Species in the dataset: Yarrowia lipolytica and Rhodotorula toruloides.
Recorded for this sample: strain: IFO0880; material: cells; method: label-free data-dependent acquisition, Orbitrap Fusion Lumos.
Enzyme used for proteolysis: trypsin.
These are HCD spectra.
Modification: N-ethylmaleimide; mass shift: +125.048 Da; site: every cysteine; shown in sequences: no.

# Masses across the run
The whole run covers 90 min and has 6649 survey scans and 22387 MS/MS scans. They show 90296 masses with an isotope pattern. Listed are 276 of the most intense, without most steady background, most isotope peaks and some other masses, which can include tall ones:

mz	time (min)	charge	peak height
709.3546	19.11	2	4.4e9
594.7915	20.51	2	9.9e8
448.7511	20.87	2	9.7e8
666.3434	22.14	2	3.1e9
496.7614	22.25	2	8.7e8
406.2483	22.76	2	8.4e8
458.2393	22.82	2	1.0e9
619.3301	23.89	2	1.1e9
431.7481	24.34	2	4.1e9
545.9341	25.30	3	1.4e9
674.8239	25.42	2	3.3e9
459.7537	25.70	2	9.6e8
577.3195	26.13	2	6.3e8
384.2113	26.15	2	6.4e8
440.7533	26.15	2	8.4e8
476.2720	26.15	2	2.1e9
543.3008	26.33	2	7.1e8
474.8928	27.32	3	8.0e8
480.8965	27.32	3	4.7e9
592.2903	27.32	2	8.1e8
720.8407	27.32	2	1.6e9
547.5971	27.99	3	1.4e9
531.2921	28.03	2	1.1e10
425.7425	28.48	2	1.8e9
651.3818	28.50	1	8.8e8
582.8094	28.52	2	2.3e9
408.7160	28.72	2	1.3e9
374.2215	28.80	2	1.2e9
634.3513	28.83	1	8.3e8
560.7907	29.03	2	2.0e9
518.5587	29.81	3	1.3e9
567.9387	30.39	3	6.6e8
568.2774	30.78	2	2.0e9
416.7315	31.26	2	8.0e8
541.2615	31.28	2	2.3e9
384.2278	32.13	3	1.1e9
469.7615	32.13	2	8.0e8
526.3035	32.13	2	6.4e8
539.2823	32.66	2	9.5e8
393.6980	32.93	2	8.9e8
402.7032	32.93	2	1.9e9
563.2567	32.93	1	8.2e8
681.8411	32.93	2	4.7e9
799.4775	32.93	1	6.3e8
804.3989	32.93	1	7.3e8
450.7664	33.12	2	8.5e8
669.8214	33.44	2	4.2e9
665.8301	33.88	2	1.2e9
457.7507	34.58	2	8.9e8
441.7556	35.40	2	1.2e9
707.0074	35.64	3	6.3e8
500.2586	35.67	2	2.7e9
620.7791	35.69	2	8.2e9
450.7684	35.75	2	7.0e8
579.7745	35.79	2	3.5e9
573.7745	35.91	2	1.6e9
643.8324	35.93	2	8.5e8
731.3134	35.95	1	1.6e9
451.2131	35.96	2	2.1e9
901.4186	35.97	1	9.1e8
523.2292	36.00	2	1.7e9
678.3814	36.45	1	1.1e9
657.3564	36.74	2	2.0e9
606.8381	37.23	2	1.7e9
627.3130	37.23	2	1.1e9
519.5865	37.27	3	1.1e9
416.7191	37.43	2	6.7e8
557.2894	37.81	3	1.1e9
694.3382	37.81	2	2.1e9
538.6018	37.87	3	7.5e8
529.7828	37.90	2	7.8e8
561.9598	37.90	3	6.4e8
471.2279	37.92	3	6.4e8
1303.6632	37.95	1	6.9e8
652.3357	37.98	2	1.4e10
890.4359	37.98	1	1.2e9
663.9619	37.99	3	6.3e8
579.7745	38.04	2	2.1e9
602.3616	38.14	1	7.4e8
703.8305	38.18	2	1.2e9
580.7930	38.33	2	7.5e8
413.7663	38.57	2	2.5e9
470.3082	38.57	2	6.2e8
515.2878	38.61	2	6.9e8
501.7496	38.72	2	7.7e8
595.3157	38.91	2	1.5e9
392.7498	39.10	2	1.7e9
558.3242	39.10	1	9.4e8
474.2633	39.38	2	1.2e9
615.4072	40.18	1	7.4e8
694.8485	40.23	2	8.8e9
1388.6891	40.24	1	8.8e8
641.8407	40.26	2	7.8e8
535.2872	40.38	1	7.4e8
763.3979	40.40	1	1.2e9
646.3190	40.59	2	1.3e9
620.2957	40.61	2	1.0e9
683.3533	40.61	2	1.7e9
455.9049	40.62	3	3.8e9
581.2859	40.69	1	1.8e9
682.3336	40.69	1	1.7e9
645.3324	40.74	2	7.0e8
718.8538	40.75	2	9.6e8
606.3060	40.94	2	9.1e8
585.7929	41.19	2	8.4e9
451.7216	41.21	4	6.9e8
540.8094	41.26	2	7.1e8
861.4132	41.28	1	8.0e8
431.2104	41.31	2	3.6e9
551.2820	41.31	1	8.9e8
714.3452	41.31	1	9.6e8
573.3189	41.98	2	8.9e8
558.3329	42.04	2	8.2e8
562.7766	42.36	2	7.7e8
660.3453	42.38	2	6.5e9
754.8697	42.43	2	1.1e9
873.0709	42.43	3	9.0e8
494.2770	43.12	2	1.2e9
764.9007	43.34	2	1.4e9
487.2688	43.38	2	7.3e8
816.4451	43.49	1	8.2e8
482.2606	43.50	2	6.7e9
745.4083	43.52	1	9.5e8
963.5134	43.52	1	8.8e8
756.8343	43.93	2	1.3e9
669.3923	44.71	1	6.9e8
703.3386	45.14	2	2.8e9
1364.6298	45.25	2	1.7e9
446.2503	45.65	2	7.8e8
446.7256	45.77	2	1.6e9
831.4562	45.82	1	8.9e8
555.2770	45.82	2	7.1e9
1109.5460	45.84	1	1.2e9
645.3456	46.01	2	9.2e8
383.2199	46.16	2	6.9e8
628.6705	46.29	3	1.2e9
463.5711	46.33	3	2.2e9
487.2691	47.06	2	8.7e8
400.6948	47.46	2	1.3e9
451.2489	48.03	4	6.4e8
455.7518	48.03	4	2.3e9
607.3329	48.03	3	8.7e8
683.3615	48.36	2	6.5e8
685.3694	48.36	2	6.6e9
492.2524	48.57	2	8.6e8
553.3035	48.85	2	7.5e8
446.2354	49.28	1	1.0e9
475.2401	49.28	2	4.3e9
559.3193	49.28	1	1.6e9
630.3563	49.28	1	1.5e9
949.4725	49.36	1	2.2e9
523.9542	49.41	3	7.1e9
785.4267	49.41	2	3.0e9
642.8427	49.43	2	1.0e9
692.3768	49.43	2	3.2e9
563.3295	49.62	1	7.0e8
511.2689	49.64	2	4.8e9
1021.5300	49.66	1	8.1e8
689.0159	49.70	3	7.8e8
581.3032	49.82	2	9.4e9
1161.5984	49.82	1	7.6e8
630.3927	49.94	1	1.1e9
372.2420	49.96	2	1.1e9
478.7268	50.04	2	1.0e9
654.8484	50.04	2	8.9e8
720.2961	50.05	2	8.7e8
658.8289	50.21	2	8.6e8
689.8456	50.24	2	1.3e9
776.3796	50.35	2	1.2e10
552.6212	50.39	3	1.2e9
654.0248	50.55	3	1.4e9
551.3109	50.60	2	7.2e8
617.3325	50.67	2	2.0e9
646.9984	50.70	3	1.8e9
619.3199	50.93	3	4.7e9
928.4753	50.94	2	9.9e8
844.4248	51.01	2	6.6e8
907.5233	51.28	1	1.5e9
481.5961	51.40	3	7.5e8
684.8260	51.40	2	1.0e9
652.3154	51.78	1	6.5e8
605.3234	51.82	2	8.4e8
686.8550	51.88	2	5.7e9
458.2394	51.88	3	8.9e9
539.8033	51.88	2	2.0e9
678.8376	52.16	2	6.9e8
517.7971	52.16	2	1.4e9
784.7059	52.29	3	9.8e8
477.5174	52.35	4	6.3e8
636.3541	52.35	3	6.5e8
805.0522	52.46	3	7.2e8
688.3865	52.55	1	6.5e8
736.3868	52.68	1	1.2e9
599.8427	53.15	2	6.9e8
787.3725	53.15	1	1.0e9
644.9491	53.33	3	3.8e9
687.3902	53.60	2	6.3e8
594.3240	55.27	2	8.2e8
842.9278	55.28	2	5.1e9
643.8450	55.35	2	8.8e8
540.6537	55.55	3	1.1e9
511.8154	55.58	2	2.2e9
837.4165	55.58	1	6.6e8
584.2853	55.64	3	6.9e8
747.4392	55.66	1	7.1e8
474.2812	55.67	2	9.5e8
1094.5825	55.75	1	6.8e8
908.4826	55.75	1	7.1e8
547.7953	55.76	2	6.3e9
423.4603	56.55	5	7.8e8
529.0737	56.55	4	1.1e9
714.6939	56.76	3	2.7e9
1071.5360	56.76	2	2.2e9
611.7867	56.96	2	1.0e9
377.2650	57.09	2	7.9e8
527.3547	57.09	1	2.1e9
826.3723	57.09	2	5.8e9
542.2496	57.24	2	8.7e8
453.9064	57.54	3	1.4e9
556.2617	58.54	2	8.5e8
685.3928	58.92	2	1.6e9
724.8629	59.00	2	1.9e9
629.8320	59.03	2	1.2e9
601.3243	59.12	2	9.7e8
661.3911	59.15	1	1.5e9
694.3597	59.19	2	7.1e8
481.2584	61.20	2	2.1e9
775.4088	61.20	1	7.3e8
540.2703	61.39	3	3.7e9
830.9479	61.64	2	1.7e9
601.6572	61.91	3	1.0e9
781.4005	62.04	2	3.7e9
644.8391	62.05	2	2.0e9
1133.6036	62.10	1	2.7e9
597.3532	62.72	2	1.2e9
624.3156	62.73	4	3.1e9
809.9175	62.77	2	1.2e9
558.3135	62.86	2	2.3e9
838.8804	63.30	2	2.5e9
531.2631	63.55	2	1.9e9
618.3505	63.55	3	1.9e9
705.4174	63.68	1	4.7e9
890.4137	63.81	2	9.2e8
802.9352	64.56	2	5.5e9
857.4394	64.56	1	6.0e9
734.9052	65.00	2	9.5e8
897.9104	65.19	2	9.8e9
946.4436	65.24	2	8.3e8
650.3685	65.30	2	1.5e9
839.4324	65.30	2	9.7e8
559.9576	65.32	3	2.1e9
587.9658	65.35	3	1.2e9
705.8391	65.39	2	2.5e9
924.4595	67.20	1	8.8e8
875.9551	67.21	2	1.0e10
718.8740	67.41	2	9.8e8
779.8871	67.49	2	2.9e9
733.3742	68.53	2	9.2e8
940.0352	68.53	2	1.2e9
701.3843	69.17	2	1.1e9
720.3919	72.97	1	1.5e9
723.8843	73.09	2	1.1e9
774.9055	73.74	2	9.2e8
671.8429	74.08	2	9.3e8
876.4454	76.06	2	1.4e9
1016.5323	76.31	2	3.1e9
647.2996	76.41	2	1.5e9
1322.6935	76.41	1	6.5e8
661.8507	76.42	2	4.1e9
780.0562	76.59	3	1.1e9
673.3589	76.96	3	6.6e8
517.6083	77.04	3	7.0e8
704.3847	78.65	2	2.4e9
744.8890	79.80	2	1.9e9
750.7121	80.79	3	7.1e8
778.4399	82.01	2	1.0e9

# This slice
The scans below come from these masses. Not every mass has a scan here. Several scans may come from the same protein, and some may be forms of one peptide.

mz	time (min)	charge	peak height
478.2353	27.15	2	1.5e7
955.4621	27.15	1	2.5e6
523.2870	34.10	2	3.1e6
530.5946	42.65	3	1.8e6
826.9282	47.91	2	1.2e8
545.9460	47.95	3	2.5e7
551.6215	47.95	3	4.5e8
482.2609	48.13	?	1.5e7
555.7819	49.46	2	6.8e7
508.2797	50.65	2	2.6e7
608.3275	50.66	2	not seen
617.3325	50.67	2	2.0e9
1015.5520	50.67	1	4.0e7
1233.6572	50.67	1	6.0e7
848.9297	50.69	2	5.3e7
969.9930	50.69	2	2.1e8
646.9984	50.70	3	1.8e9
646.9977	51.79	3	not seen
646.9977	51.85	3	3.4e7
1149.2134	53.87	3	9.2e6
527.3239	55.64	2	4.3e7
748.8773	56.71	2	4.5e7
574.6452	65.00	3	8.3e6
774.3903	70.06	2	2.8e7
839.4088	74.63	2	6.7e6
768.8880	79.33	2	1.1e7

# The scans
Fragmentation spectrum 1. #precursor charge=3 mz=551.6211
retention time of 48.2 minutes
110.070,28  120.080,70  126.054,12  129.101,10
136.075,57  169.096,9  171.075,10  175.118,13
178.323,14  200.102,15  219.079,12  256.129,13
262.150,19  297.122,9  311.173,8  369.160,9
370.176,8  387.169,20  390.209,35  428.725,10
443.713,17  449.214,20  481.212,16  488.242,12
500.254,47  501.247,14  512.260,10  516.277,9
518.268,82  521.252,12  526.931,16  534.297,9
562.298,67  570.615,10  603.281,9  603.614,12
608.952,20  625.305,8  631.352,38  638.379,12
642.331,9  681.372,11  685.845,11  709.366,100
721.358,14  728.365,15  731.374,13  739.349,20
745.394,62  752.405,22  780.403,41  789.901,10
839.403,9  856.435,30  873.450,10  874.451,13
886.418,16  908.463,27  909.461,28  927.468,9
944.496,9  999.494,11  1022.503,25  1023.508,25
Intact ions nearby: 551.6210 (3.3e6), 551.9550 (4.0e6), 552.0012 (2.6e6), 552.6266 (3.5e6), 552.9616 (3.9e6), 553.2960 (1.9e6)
Explained peaks:
mz,ion
175.118,y1
262.150,y2
390.209,y3
518.268,y4
631.352,y5
745.394,y6
873.450,y7
944.496,y8
449.214,b3
562.298,b4
709.366,b5
780.403,b6
908.463,b7
1022.503,b8
500.254,y4-H2O
728.365,y6-NH3
927.468,y8-NH3
681.372,a5
752.405,a6
200.102,int(AQ)
120.080,F immonium
136.075,Y immonium
909.461,b7+i
1023.508,b8+i
Plausible peptides:
#1 RYELFAQNLQQSR (confidence 99%)
From: RHTO0S01e14246g1_1 (RHTO0S_01e14246g, A0A061AEV6)

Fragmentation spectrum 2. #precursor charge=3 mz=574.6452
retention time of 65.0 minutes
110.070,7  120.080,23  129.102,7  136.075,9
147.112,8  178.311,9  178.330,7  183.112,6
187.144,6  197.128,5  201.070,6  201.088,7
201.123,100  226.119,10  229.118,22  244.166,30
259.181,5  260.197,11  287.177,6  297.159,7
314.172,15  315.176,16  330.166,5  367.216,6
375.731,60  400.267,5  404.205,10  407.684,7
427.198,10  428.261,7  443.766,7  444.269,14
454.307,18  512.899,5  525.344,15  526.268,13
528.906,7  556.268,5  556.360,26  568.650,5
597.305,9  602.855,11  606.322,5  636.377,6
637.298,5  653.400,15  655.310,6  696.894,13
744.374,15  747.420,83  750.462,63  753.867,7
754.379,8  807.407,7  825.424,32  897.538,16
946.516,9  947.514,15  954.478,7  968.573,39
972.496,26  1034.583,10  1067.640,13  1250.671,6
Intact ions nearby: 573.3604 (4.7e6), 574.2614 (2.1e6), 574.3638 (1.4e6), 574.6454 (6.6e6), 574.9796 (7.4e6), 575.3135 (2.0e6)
Explained peaks:
mz,ion
147.112,y1
244.166,y2
454.307,y4
525.344,y5
653.400,y6
750.462,y7
375.731,y7^2
897.538,y8
968.573,y9
1067.640,y10
602.855,y11^2
696.894,y13^2
747.420,y14^2
229.118,b2
330.166,b3
655.310,b6
754.379,b7
825.424,b8
972.496,b9
129.102,y1-H2O
636.377,y6-NH3
367.216,y7-NH3^2
637.298,b6-H2O
807.407,b8-H2O
404.205,b8-H2O^2
954.478,b9-H2O
526.268,b10-H2O^2
201.123,a2
568.650,prec-H2O^3
226.119,int(PQ)
297.159,int(PQA)
427.198,int(TSTH)
110.070,H immonium
120.080,F immonium
Plausible peptides:
#1 DLTSTHVAFPQAPLPK (confidence 99%)
From: DNA polymerase alpha subunit B (FGENESH: predicted gene_1.15, A0A0K3C3I5)

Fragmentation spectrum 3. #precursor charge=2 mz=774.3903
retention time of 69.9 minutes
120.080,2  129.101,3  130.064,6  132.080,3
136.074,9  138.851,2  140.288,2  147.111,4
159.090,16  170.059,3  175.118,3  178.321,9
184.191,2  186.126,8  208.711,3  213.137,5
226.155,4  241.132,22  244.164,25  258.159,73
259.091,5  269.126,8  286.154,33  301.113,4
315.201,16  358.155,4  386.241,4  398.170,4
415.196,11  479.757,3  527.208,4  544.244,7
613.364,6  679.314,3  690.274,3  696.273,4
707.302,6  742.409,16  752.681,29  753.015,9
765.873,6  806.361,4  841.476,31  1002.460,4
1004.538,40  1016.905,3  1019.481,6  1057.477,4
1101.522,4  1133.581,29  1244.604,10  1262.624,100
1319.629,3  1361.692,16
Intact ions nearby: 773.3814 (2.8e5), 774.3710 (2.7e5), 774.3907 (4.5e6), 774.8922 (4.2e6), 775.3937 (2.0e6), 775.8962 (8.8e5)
Explained peaks:
mz,ion
147.111,y1
244.164,y2
315.201,y3
386.241,y4
613.364,y6
742.409,y7
841.476,y8
1004.538,y9
1133.581,y10
1262.624,y11
1361.692,y12
286.154,b2
415.196,b3
544.244,b4
707.302,b5
806.361,b6
129.101,y1-H2O
226.155,y2-H2O
1244.604,y11-H2O
258.159,a2
765.873,prec-NH3^2
259.091,int(EE)
136.074,Y immonium
159.090,W immonium
Plausible peptides:
#1 WVEEYVENLAAPK (confidence 99%)
From: FGENESH: predicted gene_9.27 protein (FGENESH: predicted gene_9.27, A0A0K3CK73)

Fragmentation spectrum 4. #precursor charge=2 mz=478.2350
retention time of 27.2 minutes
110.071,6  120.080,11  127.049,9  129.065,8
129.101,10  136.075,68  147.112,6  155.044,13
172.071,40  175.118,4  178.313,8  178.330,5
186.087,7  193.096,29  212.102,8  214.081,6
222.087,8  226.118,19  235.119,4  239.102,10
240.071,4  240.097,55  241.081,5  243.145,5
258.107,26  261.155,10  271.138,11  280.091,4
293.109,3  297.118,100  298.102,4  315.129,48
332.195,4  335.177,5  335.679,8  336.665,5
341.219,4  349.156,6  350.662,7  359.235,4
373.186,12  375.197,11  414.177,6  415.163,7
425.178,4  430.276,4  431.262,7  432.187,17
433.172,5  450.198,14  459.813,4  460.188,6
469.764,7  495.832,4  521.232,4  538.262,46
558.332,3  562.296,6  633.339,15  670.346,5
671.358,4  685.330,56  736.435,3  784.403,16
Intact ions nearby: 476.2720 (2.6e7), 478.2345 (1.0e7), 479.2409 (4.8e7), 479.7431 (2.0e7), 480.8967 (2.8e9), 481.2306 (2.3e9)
Explained peaks:
mz,ion
147.112,y1
261.155,y2
375.197,y3
538.262,y4
685.330,y5
784.403,y6
172.071,b2
271.138,b3
129.101,y1-H2O
521.232,y4-NH3
155.044,b2-NH3
243.145,a3
425.178,int(FYN)
120.080,F immonium
136.075,Y immonium
Plausible peptides:
#1 GNVFYNNK (confidence 99%)
From: FGENESH: predicted gene_9.27 protein (FGENESH: predicted gene_9.27, A0A0K3CK73)

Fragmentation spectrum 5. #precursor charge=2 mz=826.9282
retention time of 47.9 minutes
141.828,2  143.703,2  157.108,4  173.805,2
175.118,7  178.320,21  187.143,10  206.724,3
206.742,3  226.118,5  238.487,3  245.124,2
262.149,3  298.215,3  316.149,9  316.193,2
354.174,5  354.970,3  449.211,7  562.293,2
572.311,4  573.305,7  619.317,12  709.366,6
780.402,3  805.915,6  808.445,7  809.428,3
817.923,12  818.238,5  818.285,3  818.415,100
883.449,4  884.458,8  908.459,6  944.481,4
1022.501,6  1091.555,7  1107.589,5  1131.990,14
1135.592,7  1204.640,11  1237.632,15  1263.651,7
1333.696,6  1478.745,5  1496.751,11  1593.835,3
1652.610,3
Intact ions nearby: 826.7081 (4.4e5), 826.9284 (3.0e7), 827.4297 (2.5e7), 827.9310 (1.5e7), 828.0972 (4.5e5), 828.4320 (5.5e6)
The same neutral mass as scan 1, in a different charge state and at about the same time. Recurring here: that scan's b4, b5, b6, b7, b8, y1, y2 and y8.
Explained peaks:
mz,ion
175.118,y1
262.149,y2
944.481,y8
1091.555,y9
1204.640,y10
1333.696,y11
1496.751,y12
449.211,b3
562.293,b4
709.366,b5
780.402,b6
908.459,b7
1022.501,b8
1135.592,b9
1263.651,b10
1478.745,b12
157.108,y1-H2O
245.124,y2-NH3
1107.589,a9
817.923,prec-H2O^2
818.415,prec-NH3^2
Plausible peptides:
#1 RYELFAQNLQQSR (confidence 99%)
From: RHTO0S01e14246g1_1 (RHTO0S_01e14246g, A0A061AEV6)

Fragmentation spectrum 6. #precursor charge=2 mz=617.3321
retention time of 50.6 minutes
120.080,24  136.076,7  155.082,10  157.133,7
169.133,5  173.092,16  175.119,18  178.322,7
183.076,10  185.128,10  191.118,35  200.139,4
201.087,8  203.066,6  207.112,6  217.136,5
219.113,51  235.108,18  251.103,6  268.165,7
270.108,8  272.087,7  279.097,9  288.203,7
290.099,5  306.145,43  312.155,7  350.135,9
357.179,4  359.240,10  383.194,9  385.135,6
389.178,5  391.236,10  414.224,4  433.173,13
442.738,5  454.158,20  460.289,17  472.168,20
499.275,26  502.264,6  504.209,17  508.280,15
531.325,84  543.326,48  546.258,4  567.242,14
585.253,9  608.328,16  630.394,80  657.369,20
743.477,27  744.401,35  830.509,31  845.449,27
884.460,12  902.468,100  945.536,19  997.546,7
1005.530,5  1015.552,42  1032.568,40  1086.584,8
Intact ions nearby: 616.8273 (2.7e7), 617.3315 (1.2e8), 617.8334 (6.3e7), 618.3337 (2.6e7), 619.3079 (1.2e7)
Explained peaks:
mz,ion
175.119,y1
288.203,y2
359.240,y3
543.326,y5
657.369,y6
744.401,y7
845.449,y8
902.468,y9
1015.552,y10
508.280,y10^2
1086.584,y11
219.113,b2
414.224,y8-H2O^2
884.460,y9-H2O
997.546,y10-H2O
499.275,y10-H2O^2
191.118,a2
608.328,prec-H2O^2
157.133,int(AL-CO)
185.128,int(AL)
120.080,F immonium
Plausible peptides:
#1 FALGTSNPSALR (confidence 99%)
From: RHTO0S01e14246g1_1 (RHTO0S_01e14246g, A0A061AEV6)
Looks chimeric with: EASDSLVATAIR [z=2] - b2 201.087, y4 460.289, y5 531.325, y6 630.394, y7 743.477, y8 830.509, y9 945.536, y10 1032.568

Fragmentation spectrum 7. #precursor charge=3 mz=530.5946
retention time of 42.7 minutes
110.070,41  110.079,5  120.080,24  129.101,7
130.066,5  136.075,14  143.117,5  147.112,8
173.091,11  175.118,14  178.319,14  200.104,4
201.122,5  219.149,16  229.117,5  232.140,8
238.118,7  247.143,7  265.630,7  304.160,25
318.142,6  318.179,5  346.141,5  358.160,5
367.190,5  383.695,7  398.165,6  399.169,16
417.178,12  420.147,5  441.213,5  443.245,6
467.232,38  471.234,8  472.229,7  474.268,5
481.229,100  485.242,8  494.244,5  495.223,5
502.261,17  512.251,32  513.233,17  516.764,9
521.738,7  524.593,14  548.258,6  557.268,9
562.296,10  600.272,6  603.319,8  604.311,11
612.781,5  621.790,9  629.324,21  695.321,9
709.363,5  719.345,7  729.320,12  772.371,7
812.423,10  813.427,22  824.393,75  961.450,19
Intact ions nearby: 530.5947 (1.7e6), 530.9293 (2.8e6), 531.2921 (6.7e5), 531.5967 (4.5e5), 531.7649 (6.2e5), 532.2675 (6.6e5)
Explained peaks:
mz,ion
175.118,y1
304.160,y2
265.630,y4^2
629.324,y5
383.695,y6^2
441.213,y7^2
562.296,b4
709.363,b5
824.393,b6
961.450,b7
481.229,b7^2
512.251,y4-H2O
513.233,y4-NH3
472.229,b7-H2O^2
524.593,prec-H2O^3
110.070,H immonium
120.080,F immonium
136.075,Y immonium
Plausible peptides:
#1 RYLEFN[+0.9840]HVPEER (confidence 99%)
From: FGENESH: predicted gene_9.27 protein (FGENESH: predicted gene_9.27, A0A0K3CK73)

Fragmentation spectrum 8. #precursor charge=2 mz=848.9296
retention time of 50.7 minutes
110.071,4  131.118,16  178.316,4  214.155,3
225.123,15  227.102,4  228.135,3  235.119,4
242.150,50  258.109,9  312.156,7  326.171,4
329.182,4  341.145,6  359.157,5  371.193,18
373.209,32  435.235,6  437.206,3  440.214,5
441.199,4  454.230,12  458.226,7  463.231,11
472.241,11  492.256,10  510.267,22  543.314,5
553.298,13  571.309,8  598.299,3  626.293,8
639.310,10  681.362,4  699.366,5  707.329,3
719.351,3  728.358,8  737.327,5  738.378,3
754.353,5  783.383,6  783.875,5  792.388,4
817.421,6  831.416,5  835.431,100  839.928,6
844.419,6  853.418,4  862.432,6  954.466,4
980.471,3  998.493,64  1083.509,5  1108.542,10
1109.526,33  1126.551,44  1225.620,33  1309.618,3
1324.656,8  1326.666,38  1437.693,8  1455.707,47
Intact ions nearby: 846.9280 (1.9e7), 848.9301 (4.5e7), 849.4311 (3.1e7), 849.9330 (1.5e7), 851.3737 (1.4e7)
Explained peaks:
mz,ion
373.209,y3
510.267,y4
639.310,y5
738.378,y6
835.431,y7
998.493,y8
1126.551,y9
1225.620,y10
1326.666,y11
1455.707,y12
728.358,y12^2
792.388,y13^2
242.150,b2
371.193,b3
472.241,b4
571.309,b5
699.366,b6
862.432,b7
1324.656,b11
492.256,y4-H2O
817.421,y7-H2O
1108.542,y9-H2O
1109.526,y9-NH3
1437.693,y12-H2O
719.351,y12-H2O^2
783.383,y13-H2O^2
783.875,y13-NH3^2
225.123,b2-NH3
454.230,b4-H2O
553.298,b5-H2O
681.362,b6-H2O
844.419,b7-H2O
214.155,a2
543.314,a5
839.928,prec-H2O^2
227.102,int(PE)
228.135,int(VQ)
235.119,int(HP)
258.109,int(QE)
326.171,int(PVE)
329.182,int(TVQ)
341.145,int(QET-H2O)
359.157,int(QET)
458.226,int(QETV)
463.231,int(PVEH)
110.071,H immonium
Plausible peptides:
#1 LQETVQYPVEHPEK (confidence 99%)
From: RHTO0S01e14246g1_1 (RHTO0S_01e14246g, A0A061AEV6)

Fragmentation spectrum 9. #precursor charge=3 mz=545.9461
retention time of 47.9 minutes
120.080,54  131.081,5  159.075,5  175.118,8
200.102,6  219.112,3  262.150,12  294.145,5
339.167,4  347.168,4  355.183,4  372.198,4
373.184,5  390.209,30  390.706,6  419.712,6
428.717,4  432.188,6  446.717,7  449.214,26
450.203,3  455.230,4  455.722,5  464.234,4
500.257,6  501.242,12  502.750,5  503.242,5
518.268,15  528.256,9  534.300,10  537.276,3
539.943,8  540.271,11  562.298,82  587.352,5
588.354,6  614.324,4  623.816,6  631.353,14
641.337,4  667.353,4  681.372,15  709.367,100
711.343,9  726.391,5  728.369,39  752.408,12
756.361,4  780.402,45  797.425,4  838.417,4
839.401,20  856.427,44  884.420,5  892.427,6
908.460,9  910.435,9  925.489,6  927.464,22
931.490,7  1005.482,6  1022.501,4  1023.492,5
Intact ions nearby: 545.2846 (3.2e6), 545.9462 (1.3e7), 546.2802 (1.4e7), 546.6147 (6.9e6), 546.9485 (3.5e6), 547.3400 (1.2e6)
Compared with scan 1, the neutral mass is about 17.02 Da lighter. Shared peaks include that scan's b5, b6, b7, y1, y2, y3, y4 and y5. Moved by the same mass: that scan's b8 to 1005.482, y6 to 728.369, y7 to 856.427, y8 to 927.464.
Explained peaks:
mz,ion
175.118,y1
262.150,y2
390.209,y3
518.268,y4
631.353,y5
728.369,y6
856.427,y7
428.717,y7^2
927.464,y8
464.234,y8^2
449.214,b3
562.298,b4
709.367,b5
355.183,b5^2
780.402,b6
390.706,b6^2
908.460,b7
1005.482,b8
503.242,b8^2
623.816,b10^2
372.198,y3-H2O
373.184,y3-NH3
500.257,y4-H2O
501.242,y4-NH3
614.324,y5-NH3
711.343,y6-NH3
838.417,y7-H2O
839.401,y7-NH3
419.712,y7-H2O^2
910.435,y8-NH3
455.230,y8-H2O^2
455.722,y8-NH3^2
432.188,b3-NH3
534.300,a4
681.372,a5
752.408,a6
539.943,prec-H2O^3
540.271,prec-NH3^3
200.102,int(AQ)
219.112,int(FA)
339.167,int(QN[-17.0265]L)
120.080,F immonium
Plausible peptides:
#1 RYELFAQN[-17.0265]LQQSR (confidence 75%)
From: RHTO0S01e14246g1_1 (RHTO0S_01e14246g, A0A061AEV6), if the peptide is right

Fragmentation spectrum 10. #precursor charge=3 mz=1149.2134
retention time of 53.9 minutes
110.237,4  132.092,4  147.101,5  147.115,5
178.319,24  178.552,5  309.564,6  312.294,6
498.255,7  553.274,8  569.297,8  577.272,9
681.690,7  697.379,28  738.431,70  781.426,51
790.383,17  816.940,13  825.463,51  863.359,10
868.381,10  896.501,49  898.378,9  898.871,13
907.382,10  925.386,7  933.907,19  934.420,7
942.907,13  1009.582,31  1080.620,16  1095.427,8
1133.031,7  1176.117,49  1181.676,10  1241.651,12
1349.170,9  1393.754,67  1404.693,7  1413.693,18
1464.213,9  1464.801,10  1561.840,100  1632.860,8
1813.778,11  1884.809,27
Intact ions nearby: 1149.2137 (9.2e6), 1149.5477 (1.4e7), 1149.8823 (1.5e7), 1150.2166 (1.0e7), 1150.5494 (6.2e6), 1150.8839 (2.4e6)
Explained peaks:
mz,ion
738.431,y7
825.463,y8
896.501,y9
1009.582,y10
1080.620,y11
1181.676,y12
1393.754,y14
697.379,y14^2
1464.801,y15
1561.840,y16
781.426,y16^2
1632.860,y17
816.940,y17^2
1176.117,y25^2
1241.651,y26^2
1349.170,y28^2
1413.693,y29^2
1464.213,y30^2
1095.427,b10
1813.778,b18
907.382,b18^2
1884.809,b19
942.907,b19^2
1404.693,y29-H2O^2
863.359,b17-NH3^2
898.378,b18-H2O^2
898.871,b18-NH3^2
933.907,b19-H2O^2
498.255,int(PDTAL)
569.297,int(PDTALA)
577.272,int(PAEHAA)
Plausible peptides:
#1 TDTSNTENTMPAEHAAAAAPAPDTALASPAPQVAR (confidence 90%)
From: Actin filament binding protein (AAT19DRAFT_15365, A0A2T0A707)

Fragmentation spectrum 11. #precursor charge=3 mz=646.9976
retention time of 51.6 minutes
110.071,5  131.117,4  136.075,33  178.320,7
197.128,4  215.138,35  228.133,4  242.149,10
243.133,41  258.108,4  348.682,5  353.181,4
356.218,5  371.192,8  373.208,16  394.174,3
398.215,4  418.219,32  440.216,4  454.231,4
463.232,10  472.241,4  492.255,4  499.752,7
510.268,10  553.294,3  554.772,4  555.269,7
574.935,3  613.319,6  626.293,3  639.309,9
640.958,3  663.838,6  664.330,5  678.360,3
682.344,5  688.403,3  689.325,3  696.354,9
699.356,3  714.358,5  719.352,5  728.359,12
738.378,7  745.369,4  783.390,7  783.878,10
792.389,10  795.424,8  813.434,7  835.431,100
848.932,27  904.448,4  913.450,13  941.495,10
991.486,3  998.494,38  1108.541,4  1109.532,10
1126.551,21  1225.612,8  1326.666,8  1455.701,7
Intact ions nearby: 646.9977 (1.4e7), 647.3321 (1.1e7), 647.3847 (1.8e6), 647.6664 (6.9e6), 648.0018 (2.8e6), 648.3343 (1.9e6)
Compared with scan 8, the neutral mass is about 242.13 Da heavier. Shared peaks include that scan's y7, y8, y9, y10, y11, y12, y12^2 and y13^2. Moved by the same mass: that scan's b3 to 613.319 (b5 here), b5 to 813.434 (b7 here), b6 to 941.495 (b8 here).
Explained peaks:
mz,ion
373.208,y3
510.268,y4
639.309,y5
738.378,y6
835.431,y7
418.219,y7^2
998.494,y8
499.752,y8^2
1126.551,y9
1225.612,y10
1326.666,y11
663.838,y11^2
1455.701,y12
728.359,y12^2
792.389,y13^2
848.932,y14^2
913.450,y15^2
243.133,b2
356.218,b3
613.319,b5
813.434,b7
941.495,b8
492.255,y4-H2O
1108.541,y9-H2O
1109.532,y9-NH3
554.772,y9-H2O^2
555.269,y9-NH3^2
719.352,y12-H2O^2
783.390,y13-H2O^2
783.878,y13-NH3^2
904.448,y15-H2O^2
696.354,b6-H2O
795.424,b7-H2O
215.138,a2
197.128,int(PV)
228.133,int(VQ)
242.149,int(LQ)
258.108,int(QE)
353.181,int(ELQ-H2O)
371.192,int(ELQ)
463.232,int(PVEH)
472.241,int(LQET)
689.325,int(PVEHPE)
110.071,H immonium
136.075,Y immonium
Plausible peptides:
#1 IELQETVQYPVEHPEK (confidence 99%)
From: RHTO0S01e14246g1_1 (RHTO0S_01e14246g, A0A061AEV6)

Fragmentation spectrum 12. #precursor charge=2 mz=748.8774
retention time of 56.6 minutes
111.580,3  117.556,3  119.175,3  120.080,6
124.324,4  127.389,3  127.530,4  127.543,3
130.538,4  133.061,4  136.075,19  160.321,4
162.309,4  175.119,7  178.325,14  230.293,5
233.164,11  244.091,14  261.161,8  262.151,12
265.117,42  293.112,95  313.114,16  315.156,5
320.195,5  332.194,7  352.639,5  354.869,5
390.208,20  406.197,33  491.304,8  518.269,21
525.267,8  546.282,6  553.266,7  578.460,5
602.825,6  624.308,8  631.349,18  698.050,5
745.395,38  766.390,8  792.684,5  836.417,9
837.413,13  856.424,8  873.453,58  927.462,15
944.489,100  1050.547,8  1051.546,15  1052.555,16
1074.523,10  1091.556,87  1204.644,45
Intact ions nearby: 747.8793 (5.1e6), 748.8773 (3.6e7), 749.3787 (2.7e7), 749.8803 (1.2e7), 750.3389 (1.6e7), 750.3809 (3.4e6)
Relative to scan 1, the neutral mass is about 156.10 Da lighter. Recurring here: scan 1's y1, y2, y3, y4, y5, y6, y7 and y8. Moved by the same mass: that scan's b3 to 293.112 (b2 here), b4 to 406.197 (b3 here), b5 to 553.266 (b4 here), b6 to 624.308 (b5 here).
Explained peaks:
mz,ion
175.119,y1
262.151,y2
390.208,y3
518.269,y4
631.349,y5
745.395,y6
873.453,y7
944.489,y8
1091.556,y9
546.282,y9^2
1204.644,y10
602.825,y10^2
293.112,b2
406.197,b3
553.266,b4
624.308,b5
856.424,y7-NH3
927.462,y8-NH3
1074.523,y9-NH3
265.117,a2
525.267,a4
233.164,int(LF-CO)
261.161,int(LF)
332.194,int(LFA)
120.080,F immonium
136.075,Y immonium
Plausible peptides:
#1 YELFAQNLQQSR (confidence 99%)
From: RHTO0S01e14246g1_1 (RHTO0S_01e14246g, A0A061AEV6)

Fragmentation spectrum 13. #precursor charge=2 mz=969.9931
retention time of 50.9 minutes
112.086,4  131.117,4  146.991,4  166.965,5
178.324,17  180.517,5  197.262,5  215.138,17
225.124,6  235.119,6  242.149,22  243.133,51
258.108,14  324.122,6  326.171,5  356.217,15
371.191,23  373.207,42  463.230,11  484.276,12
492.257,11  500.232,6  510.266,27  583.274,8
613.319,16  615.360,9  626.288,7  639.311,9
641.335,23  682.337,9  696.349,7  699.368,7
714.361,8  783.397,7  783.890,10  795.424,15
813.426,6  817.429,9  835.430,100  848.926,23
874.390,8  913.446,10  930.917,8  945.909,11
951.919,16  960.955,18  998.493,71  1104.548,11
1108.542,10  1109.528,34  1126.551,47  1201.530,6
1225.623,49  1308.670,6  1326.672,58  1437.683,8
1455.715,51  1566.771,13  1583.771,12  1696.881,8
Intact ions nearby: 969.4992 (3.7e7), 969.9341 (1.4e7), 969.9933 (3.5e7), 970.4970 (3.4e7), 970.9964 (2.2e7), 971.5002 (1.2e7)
The same neutral mass as scan 11, at another charge. Recurring here: scan 11's y7, y8, y9, y10, y11, y12, y14^2 and y15^2.
Explained peaks:
mz,ion
373.207,y3
510.266,y4
639.311,y5
835.430,y7
998.493,y8
1126.551,y9
1225.623,y10
1326.672,y11
1455.715,y12
1583.771,y13
1696.881,y14
848.926,y14^2
913.446,y15^2
243.133,b2
356.217,b3
484.276,b4
613.319,b5
714.361,b6
813.426,b7
1104.548,b9
1566.771,b13
783.890,b13^2
492.257,y4-H2O
817.429,y7-H2O
1108.542,y9-H2O
1109.528,y9-NH3
1308.670,y11-H2O
1437.683,y12-H2O
783.397,y13-H2O^2
225.124,b2-H2O
696.349,b6-H2O
795.424,b7-H2O
215.138,a2
235.119,int(HP)
242.149,int(LQ)
258.108,int(QE)
326.171,int(PVE)
371.191,int(ELQ)
463.230,int(PVEH)
500.232,int(ELQE)
Plausible peptides:
#1 IELQETVQYPVEHPEK (confidence 99%)
From: RHTO0S01e14246g1_1 (RHTO0S_01e14246g, A0A061AEV6)

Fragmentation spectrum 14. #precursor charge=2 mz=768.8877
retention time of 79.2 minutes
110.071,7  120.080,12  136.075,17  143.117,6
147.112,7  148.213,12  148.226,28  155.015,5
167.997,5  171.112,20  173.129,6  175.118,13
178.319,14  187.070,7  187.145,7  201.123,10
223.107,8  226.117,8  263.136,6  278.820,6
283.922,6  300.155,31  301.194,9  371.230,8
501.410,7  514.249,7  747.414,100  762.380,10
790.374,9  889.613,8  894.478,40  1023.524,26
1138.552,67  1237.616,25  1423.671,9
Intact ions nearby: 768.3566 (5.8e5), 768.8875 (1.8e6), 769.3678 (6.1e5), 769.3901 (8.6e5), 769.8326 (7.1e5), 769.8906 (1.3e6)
Explained peaks:
mz,ion
175.118,y1
747.414,y6
894.478,y7
1023.524,y8
1138.552,y9
1237.616,y10
1423.671,y12
171.112,b2
300.155,b3
514.249,b5
143.117,a2
187.070,int(GE)
120.080,F immonium
Plausible peptides:
#1 LGEVDEFPSQLFR (confidence 99%)
From: DNA polymerase alpha subunit B (FGENESH: predicted gene_1.15, A0A0K3C3I5)

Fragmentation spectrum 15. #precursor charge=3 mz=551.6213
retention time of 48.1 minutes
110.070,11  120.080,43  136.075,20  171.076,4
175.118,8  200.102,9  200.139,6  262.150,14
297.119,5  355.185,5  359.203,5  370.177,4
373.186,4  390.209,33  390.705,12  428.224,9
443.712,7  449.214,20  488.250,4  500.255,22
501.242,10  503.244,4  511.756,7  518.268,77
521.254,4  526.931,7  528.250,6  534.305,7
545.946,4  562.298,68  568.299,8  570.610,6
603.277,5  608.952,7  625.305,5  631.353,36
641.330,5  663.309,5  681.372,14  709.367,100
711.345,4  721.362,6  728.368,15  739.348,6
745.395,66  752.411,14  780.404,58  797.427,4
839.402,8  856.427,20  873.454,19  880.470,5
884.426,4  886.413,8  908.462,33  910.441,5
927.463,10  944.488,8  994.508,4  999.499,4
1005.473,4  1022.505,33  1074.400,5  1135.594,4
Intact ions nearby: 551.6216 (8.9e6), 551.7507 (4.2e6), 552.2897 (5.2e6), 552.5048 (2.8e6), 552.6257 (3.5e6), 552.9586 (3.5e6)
Same neutral mass as scan 5, at another charge and at about the same time. Recurring here: scan 5's b5, b6, b7, b8, b9, y1, y2 and y8.
Explained peaks:
mz,ion
175.118,y1
262.150,y2
390.209,y3
518.268,y4
631.353,y5
745.395,y6
873.454,y7
944.488,y8
449.214,b3
562.298,b4
709.367,b5
355.185,b5^2
780.404,b6
390.705,b6^2
908.462,b7
1022.505,b8
511.756,b8^2
1135.594,b9
568.299,b9^2
373.186,y3-NH3
500.255,y4-H2O
501.242,y4-NH3
728.368,y6-NH3
856.427,y7-NH3
428.224,y7-H2O^2
927.463,y8-NH3
1005.473,b8-NH3
503.244,b8-NH3^2
534.305,a4
681.372,a5
752.411,a6
880.470,a7
994.508,a8
545.946,prec-NH3^3
200.102,int(AQ)
120.080,F immonium
136.075,Y immonium
Plausible peptides:
#1 RYELFAQNLQQSR (confidence 99%)
From: RHTO0S01e14246g1_1 (RHTO0S_01e14246g, A0A061AEV6)

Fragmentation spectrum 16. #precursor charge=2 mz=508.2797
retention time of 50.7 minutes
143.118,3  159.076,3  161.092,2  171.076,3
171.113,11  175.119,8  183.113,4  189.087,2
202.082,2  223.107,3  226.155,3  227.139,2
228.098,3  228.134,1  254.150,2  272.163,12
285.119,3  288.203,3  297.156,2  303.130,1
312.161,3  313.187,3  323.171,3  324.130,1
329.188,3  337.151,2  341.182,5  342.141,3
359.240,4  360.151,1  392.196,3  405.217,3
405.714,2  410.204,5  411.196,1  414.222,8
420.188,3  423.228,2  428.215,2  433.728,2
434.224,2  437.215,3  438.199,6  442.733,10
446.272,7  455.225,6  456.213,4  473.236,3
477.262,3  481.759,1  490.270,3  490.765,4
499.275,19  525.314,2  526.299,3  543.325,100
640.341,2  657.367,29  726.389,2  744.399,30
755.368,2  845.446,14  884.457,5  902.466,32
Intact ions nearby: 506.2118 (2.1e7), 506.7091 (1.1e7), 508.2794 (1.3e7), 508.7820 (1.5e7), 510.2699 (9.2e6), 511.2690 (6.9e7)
Compared with scan 6, this peptide measures about 218.10 Da lighter. The two peak together, so the shorter may have broken off the longer in the ion source. Shared peaks include that scan's y1, y2, y3, y5, y6, y7, y8 and y9.
Explained peaks:
mz,ion
175.119,y1
288.203,y2
359.240,y3
446.272,y4
543.325,y5
657.367,y6
329.188,y6^2
744.399,y7
845.446,y8
423.228,y8^2
902.466,y9
171.113,b2
272.163,b3
473.236,b5
525.314,y5-H2O
526.299,y5-NH3
640.341,y6-NH3
726.389,y7-H2O
414.222,y8-H2O^2
884.457,y9-H2O
442.733,y9-H2O^2
254.150,b3-H2O
341.182,b4-H2O
455.225,b5-H2O
456.213,b5-NH3
143.118,a2
499.275,prec-H2O^2
159.076,int(GT)
161.092,int(TS-CO)
171.076,int(TS-H2O)
189.087,int(TS)
202.082,int(SN)
285.119,int(TSN-H2O)
303.130,int(TSN)
360.151,int(GTSN)
Plausible peptides:
#1 LGTSNPSALR (confidence 99%)
From: RHTO0S01e14246g1_1 (RHTO0S_01e14246g, A0A061AEV6)

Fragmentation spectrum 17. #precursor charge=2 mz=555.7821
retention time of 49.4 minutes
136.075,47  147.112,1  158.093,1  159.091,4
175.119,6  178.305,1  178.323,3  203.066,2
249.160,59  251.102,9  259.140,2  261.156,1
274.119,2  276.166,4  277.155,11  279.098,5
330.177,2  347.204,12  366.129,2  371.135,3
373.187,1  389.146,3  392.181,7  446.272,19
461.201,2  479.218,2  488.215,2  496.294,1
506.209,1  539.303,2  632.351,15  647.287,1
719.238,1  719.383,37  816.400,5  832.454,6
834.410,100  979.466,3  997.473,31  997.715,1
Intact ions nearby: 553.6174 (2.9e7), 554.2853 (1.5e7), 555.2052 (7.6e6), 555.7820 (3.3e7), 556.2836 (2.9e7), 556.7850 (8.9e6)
Explained peaks:
mz,ion
175.119,y1
276.166,y2
347.204,y3
446.272,y4
632.351,y5
719.383,y6
834.410,y7
997.473,y8
277.155,b2
392.181,b3
479.218,b4
158.093,y1-NH3
330.177,y3-NH3
816.400,y7-H2O
979.466,y8-H2O
461.201,b4-H2O
647.287,b5-H2O
249.160,a2
203.066,int(DS)
251.102,int(YD-CO)
274.119,int(SW)
279.098,int(YD)
366.129,int(YDS)
371.135,int(DSW-H2O)
373.187,int(SWV)
389.146,int(DSW)
488.215,int(DSWV)
136.075,Y immonium
159.091,W immonium
Plausible peptides:
#1 LYDSWVATR (confidence 99%)
From: FGENESH: predicted gene_9.27 protein (FGENESH: predicted gene_9.27, A0A0K3CK73)

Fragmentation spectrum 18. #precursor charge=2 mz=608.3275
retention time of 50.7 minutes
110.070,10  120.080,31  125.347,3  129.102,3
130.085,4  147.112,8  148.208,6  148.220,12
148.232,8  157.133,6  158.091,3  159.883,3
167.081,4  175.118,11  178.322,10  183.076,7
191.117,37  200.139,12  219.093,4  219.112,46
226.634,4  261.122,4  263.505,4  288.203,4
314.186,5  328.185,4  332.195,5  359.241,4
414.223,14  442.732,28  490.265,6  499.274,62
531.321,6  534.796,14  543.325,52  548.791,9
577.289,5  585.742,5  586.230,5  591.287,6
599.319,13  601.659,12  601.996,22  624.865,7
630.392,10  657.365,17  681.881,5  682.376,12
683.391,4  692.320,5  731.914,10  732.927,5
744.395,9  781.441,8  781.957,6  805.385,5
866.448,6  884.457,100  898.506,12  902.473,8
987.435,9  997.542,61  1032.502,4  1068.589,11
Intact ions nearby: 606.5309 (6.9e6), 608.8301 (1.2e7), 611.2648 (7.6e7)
Relative to scan 6, this peptide measures about 18.01 Da lighter. Shared peaks include scan 6's b2, y1, y2, y3, y5, y6 and y7. Moved by the same mass, divided by the ion's charge: that scan's y9 to 884.457, y10 to 997.542, y10^2 to 499.274, y11 to 1068.589.
Explained peaks:
mz,ion
175.118,y1
288.203,y2
359.241,y3
543.325,y5
657.365,y6
744.395,y7
414.223,y8^2
884.457,y9
442.732,y9^2
997.542,y10
499.274,y10^2
1068.589,y11
534.796,y11^2
219.112,b2
332.195,b3
158.091,y1-NH3
866.448,y9-H2O
490.265,y10-H2O^2
314.186,b3-H2O
191.117,a2
599.319,prec-H2O^2
120.080,F immonium
Plausible peptides:
#1 FALGT[-18.0106]SNPSALR (confidence 80%)
#2 FALGTS[-18.0106]NPSALR (confidence 10%)
These differ only in where the modification sits.
From: RHTO0S01e14246g1_1 (RHTO0S_01e14246g, A0A061AEV6)

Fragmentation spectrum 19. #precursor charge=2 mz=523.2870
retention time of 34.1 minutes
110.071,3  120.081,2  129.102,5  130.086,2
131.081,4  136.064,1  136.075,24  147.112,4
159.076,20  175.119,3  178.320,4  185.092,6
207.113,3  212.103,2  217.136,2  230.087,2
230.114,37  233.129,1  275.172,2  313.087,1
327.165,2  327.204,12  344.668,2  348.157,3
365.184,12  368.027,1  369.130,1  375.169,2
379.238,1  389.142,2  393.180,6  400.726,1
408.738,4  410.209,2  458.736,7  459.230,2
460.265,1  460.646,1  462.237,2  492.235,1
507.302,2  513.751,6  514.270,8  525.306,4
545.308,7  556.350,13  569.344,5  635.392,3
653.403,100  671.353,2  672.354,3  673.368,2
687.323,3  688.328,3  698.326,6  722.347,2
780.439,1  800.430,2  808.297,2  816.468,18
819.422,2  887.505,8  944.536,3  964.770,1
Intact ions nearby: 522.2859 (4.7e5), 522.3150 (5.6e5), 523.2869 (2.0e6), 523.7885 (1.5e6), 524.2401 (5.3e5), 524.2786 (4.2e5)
Explained peaks:
mz,ion
147.112,y1
275.172,y2
556.350,y5
653.403,y6
327.204,y6^2
816.468,y7
408.738,y7^2
887.505,y8
944.536,y9
159.076,b2
230.114,b3
393.180,b4
129.102,y1-H2O
130.086,y1-NH3
212.103,b3-H2O
375.169,b4-H2O
131.081,a2
365.184,a4
379.238,int(PPAL)
136.075,Y immonium
Plausible peptides:
#1 TGAYPPALQK (confidence 99%)
From: chitin deacetylase (FGENESH: predicted gene_1.83, A0A0K3C6E6)

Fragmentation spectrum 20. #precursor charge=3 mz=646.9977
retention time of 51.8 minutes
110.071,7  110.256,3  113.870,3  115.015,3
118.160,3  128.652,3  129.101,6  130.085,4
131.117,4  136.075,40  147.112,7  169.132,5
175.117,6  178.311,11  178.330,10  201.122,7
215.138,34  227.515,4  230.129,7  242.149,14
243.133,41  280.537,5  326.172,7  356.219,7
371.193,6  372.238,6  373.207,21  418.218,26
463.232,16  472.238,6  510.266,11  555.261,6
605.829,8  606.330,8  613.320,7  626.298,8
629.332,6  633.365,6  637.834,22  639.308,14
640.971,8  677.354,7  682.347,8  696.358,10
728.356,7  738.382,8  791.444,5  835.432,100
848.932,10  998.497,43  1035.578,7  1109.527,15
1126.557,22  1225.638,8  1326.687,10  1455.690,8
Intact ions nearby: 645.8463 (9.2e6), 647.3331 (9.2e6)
Same precursor as scan 11 and at about the same time. The peaks in common include scan 11's y7^2, y8, y9, y10, y11, y12, y12^2 and y14^2.
Explained peaks:
mz,ion
147.112,y1
373.207,y3
510.266,y4
639.308,y5
738.382,y6
835.432,y7
418.218,y7^2
998.497,y8
1126.557,y9
1225.638,y10
1326.687,y11
1455.690,y12
728.356,y12^2
848.932,y14^2
243.133,b2
356.219,b3
613.320,b5
129.101,y1-H2O
130.085,y1-NH3
1109.527,y9-NH3
555.261,y9-NH3^2
696.358,b6-H2O
215.138,a2
201.122,int(TV)
242.149,int(LQ)
326.172,int(PVE)
371.193,int(ELQ)
463.232,int(PVEH)
472.238,int(LQET)
110.071,H immonium
136.075,Y immonium
Plausible peptides:
#1 IELQETVQYPVEHPEK (confidence 99%)
From: RHTO0S01e14246g1_1 (RHTO0S_01e14246g, A0A061AEV6)

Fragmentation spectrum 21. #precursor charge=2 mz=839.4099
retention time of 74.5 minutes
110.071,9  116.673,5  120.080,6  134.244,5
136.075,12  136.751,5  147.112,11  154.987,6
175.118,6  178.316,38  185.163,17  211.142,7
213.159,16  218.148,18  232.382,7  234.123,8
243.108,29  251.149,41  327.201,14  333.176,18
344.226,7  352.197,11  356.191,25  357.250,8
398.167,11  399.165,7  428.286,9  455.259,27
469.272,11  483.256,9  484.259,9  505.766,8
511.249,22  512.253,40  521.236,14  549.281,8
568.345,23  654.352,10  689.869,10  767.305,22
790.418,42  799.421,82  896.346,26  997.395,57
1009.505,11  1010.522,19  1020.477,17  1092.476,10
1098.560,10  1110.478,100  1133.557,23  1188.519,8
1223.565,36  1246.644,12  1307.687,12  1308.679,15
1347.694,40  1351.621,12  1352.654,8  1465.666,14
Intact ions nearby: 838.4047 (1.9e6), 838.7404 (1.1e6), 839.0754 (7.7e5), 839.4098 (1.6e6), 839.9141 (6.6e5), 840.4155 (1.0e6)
Explained peaks:
mz,ion
147.112,y1
218.148,y2
333.176,y3
521.236,y5
767.305,y7
896.346,y8
997.395,y9
1110.478,y10
1223.565,y11
1351.621,y12
1465.666,y13
213.159,b2
327.201,b3
455.259,b4
568.345,b5
1092.476,y10-H2O
185.163,a2
356.191,int(LNQ)
469.272,int(LNQI)
Plausible peptides:
#1 VLNQILTEMDGMN[+0.9840]AK (confidence 99%)
From: RHTO0S01e14246g1_1 (RHTO0S_01e14246g, A0A061AEV6)

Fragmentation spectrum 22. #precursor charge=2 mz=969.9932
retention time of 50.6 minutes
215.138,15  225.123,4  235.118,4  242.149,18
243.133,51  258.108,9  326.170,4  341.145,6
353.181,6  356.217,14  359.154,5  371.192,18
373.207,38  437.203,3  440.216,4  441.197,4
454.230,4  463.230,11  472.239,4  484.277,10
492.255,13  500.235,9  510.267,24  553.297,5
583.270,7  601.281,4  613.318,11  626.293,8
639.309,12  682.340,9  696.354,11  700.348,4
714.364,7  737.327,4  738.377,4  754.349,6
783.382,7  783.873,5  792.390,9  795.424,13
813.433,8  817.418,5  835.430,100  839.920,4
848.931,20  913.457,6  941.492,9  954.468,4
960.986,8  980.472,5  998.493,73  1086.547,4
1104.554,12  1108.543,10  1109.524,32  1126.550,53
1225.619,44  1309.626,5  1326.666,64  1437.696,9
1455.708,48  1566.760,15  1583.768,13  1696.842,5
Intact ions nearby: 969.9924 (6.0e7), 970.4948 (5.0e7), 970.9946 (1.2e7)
Same precursor as scan 13 and at about the same time. Recurring here: that scan's y8, y9, y10, y11, y12, y13, y14^2 and y15^2.
Explained peaks:
mz,ion
373.207,y3
510.267,y4
639.309,y5
738.377,y6
835.430,y7
998.493,y8
1126.550,y9
1225.619,y10
1326.666,y11
1455.708,y12
1583.768,y13
792.390,y13^2
1696.842,y14
848.931,y14^2
913.457,y15^2
243.133,b2
356.217,b3
484.277,b4
613.318,b5
714.364,b6
813.433,b7
941.492,b8
1104.554,b9
492.255,y4-H2O
817.418,y7-H2O
1108.543,y9-H2O
1109.524,y9-NH3
1437.696,y12-H2O
783.382,y13-H2O^2
783.873,y13-NH3^2
839.920,y14-H2O^2
225.123,b2-H2O
696.354,b6-H2O
795.424,b7-H2O
1086.547,b9-H2O
215.138,a2
960.986,prec-H2O^2
235.118,int(HP)
242.149,int(LQ)
258.108,int(QE)
326.170,int(PVE)
341.145,int(QET-H2O)
353.181,int(ELQ-H2O)
359.154,int(QET)
371.192,int(ELQ)
463.230,int(PVEH)
472.239,int(LQET)
500.235,int(ELQE)
Plausible peptides:
#1 IELQETVQYPVEHPEK (confidence 99%)
From: RHTO0S01e14246g1_1 (RHTO0S_01e14246g, A0A061AEV6)

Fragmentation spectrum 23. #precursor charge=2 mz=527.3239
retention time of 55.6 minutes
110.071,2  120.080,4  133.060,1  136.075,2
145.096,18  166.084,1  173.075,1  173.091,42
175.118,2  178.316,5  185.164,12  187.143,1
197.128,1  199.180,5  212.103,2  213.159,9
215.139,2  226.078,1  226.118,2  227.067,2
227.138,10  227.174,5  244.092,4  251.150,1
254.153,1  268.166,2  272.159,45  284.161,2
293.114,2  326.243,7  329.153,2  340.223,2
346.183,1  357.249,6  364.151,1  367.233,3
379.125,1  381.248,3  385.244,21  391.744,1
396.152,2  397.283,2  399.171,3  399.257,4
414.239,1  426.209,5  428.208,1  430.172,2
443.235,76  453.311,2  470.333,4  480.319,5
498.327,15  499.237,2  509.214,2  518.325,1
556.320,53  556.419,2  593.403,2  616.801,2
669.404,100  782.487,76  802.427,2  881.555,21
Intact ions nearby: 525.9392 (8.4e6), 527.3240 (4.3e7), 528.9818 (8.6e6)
Explained peaks:
mz,ion
175.118,y1
346.183,y3
443.235,y4
556.320,y5
669.404,y6
782.487,y7
391.744,y7^2
881.555,y8
173.091,b2
272.159,b3
385.244,b4
498.327,b5
329.153,y3-NH3
426.209,y4-NH3
367.233,b4-H2O
480.319,b5-H2O
593.403,b6-H2O
145.096,a2
357.249,a4
470.333,a5
185.164,int(VI-CO)
199.180,int(IL-CO)
212.103,int(PN)
213.159,int(VI)
227.174,int(IL)
326.243,int(VIL)
397.283,int(AVIL)
Plausible peptides:
#1 TAVILIPNGR (confidence 99%)
From: DNA polymerase alpha subunit B (FGENESH: predicted gene_1.15, A0A0K3C3I5)

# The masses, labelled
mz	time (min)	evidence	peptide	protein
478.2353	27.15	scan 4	GNVFYNNK	FGENESH: predicted gene_9.27 protein (A0A0K3CK73)
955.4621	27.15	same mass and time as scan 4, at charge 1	GNVFYNNK	FGENESH: predicted gene_9.27 protein (A0A0K3CK73)
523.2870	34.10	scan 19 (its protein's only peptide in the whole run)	TGAYPPALQK	chitin deacetylase (A0A0K3C6E6) (rests on one peptide)
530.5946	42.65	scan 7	RYLEFN[+0.9840]HVPEER	FGENESH: predicted gene_9.27 protein (A0A0K3CK73)
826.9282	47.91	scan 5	RYELFAQNLQQSR	RHTO0S01e14246g1_1 (A0A061AEV6)
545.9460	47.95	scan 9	RYELFAQN[-17.0265]LQQSR (uncertain)	RHTO0S01e14246g1_1 (A0A061AEV6), if the peptide is right
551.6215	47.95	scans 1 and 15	RYELFAQNLQQSR	RHTO0S01e14246g1_1 (A0A061AEV6)
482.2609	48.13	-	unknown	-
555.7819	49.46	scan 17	LYDSWVATR	FGENESH: predicted gene_9.27 protein (A0A0K3CK73)
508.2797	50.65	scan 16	LGTSNPSALR	RHTO0S01e14246g1_1 (A0A061AEV6)
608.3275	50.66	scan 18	FALGT[-18.0106]SNPSALR (site uncertain)	RHTO0S01e14246g1_1 (A0A061AEV6)
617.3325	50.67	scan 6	FALGTSNPSALR	RHTO0S01e14246g1_1 (A0A061AEV6)
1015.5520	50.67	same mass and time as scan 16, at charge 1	LGTSNPSALR	RHTO0S01e14246g1_1 (A0A061AEV6)
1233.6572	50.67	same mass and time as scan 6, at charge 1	FALGTSNPSALR	RHTO0S01e14246g1_1 (A0A061AEV6)
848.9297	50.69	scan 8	LQETVQYPVEHPEK	RHTO0S01e14246g1_1 (A0A061AEV6)
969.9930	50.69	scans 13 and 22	IELQETVQYPVEHPEK	RHTO0S01e14246g1_1 (A0A061AEV6)
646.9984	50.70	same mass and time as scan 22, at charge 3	IELQETVQYPVEHPEK	RHTO0S01e14246g1_1 (A0A061AEV6)
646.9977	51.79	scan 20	IELQETVQYPVEHPEK	RHTO0S01e14246g1_1 (A0A061AEV6)
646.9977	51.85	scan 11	IELQETVQYPVEHPEK	RHTO0S01e14246g1_1 (A0A061AEV6)
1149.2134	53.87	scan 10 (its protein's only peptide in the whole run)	TDTSNTENTMPAEHAAAAAPAPDTALASPAPQVAR	Actin filament binding protein (A0A2T0A707) (rests on one peptide)
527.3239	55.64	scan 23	TAVILIPNGR	DNA polymerase alpha subunit B (A0A0K3C3I5)
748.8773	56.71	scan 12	YELFAQNLQQSR	RHTO0S01e14246g1_1 (A0A061AEV6)
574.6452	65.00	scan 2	DLTSTHVAFPQAPLPK	DNA polymerase alpha subunit B (A0A0K3C3I5)
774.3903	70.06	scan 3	WVEEYVENLAAPK	FGENESH: predicted gene_9.27 protein (A0A0K3CK73)
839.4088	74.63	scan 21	VLNQILTEMDGMN[+0.9840]AK	RHTO0S01e14246g1_1 (A0A061AEV6)
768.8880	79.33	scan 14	LGEVDEFPSQLFR	DNA polymerase alpha subunit B (A0A0K3C3I5)

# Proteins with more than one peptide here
- Scans 1, 5, 6, 8, 11, 12, 13, 15, 16, 18, 20, 21 and 22: 7 peptides of RHTO0S01e14246g1_1 (RHTO0S_01e14246g, A0A061AEV6). These scans cover residues 456-467, 489-504, 603-617 and 773-785 of its 823 residues. Scan 9 may belong here too.
- Scans 2, 14 and 23: 3 peptides of DNA polymerase alpha subunit B (FGENESH: predicted gene_1.15, A0A0K3C3I5). These scans cover residues 347-359 and 376-401 of its 599 residues.
- Scans 3, 4, 7 and 17: 4 peptides of FGENESH: predicted gene_9.27 protein (FGENESH: predicted gene_9.27, A0A0K3CK73). These scans cover residues 129-136, 675-683, 756-767 and 770-782 of its 789 residues.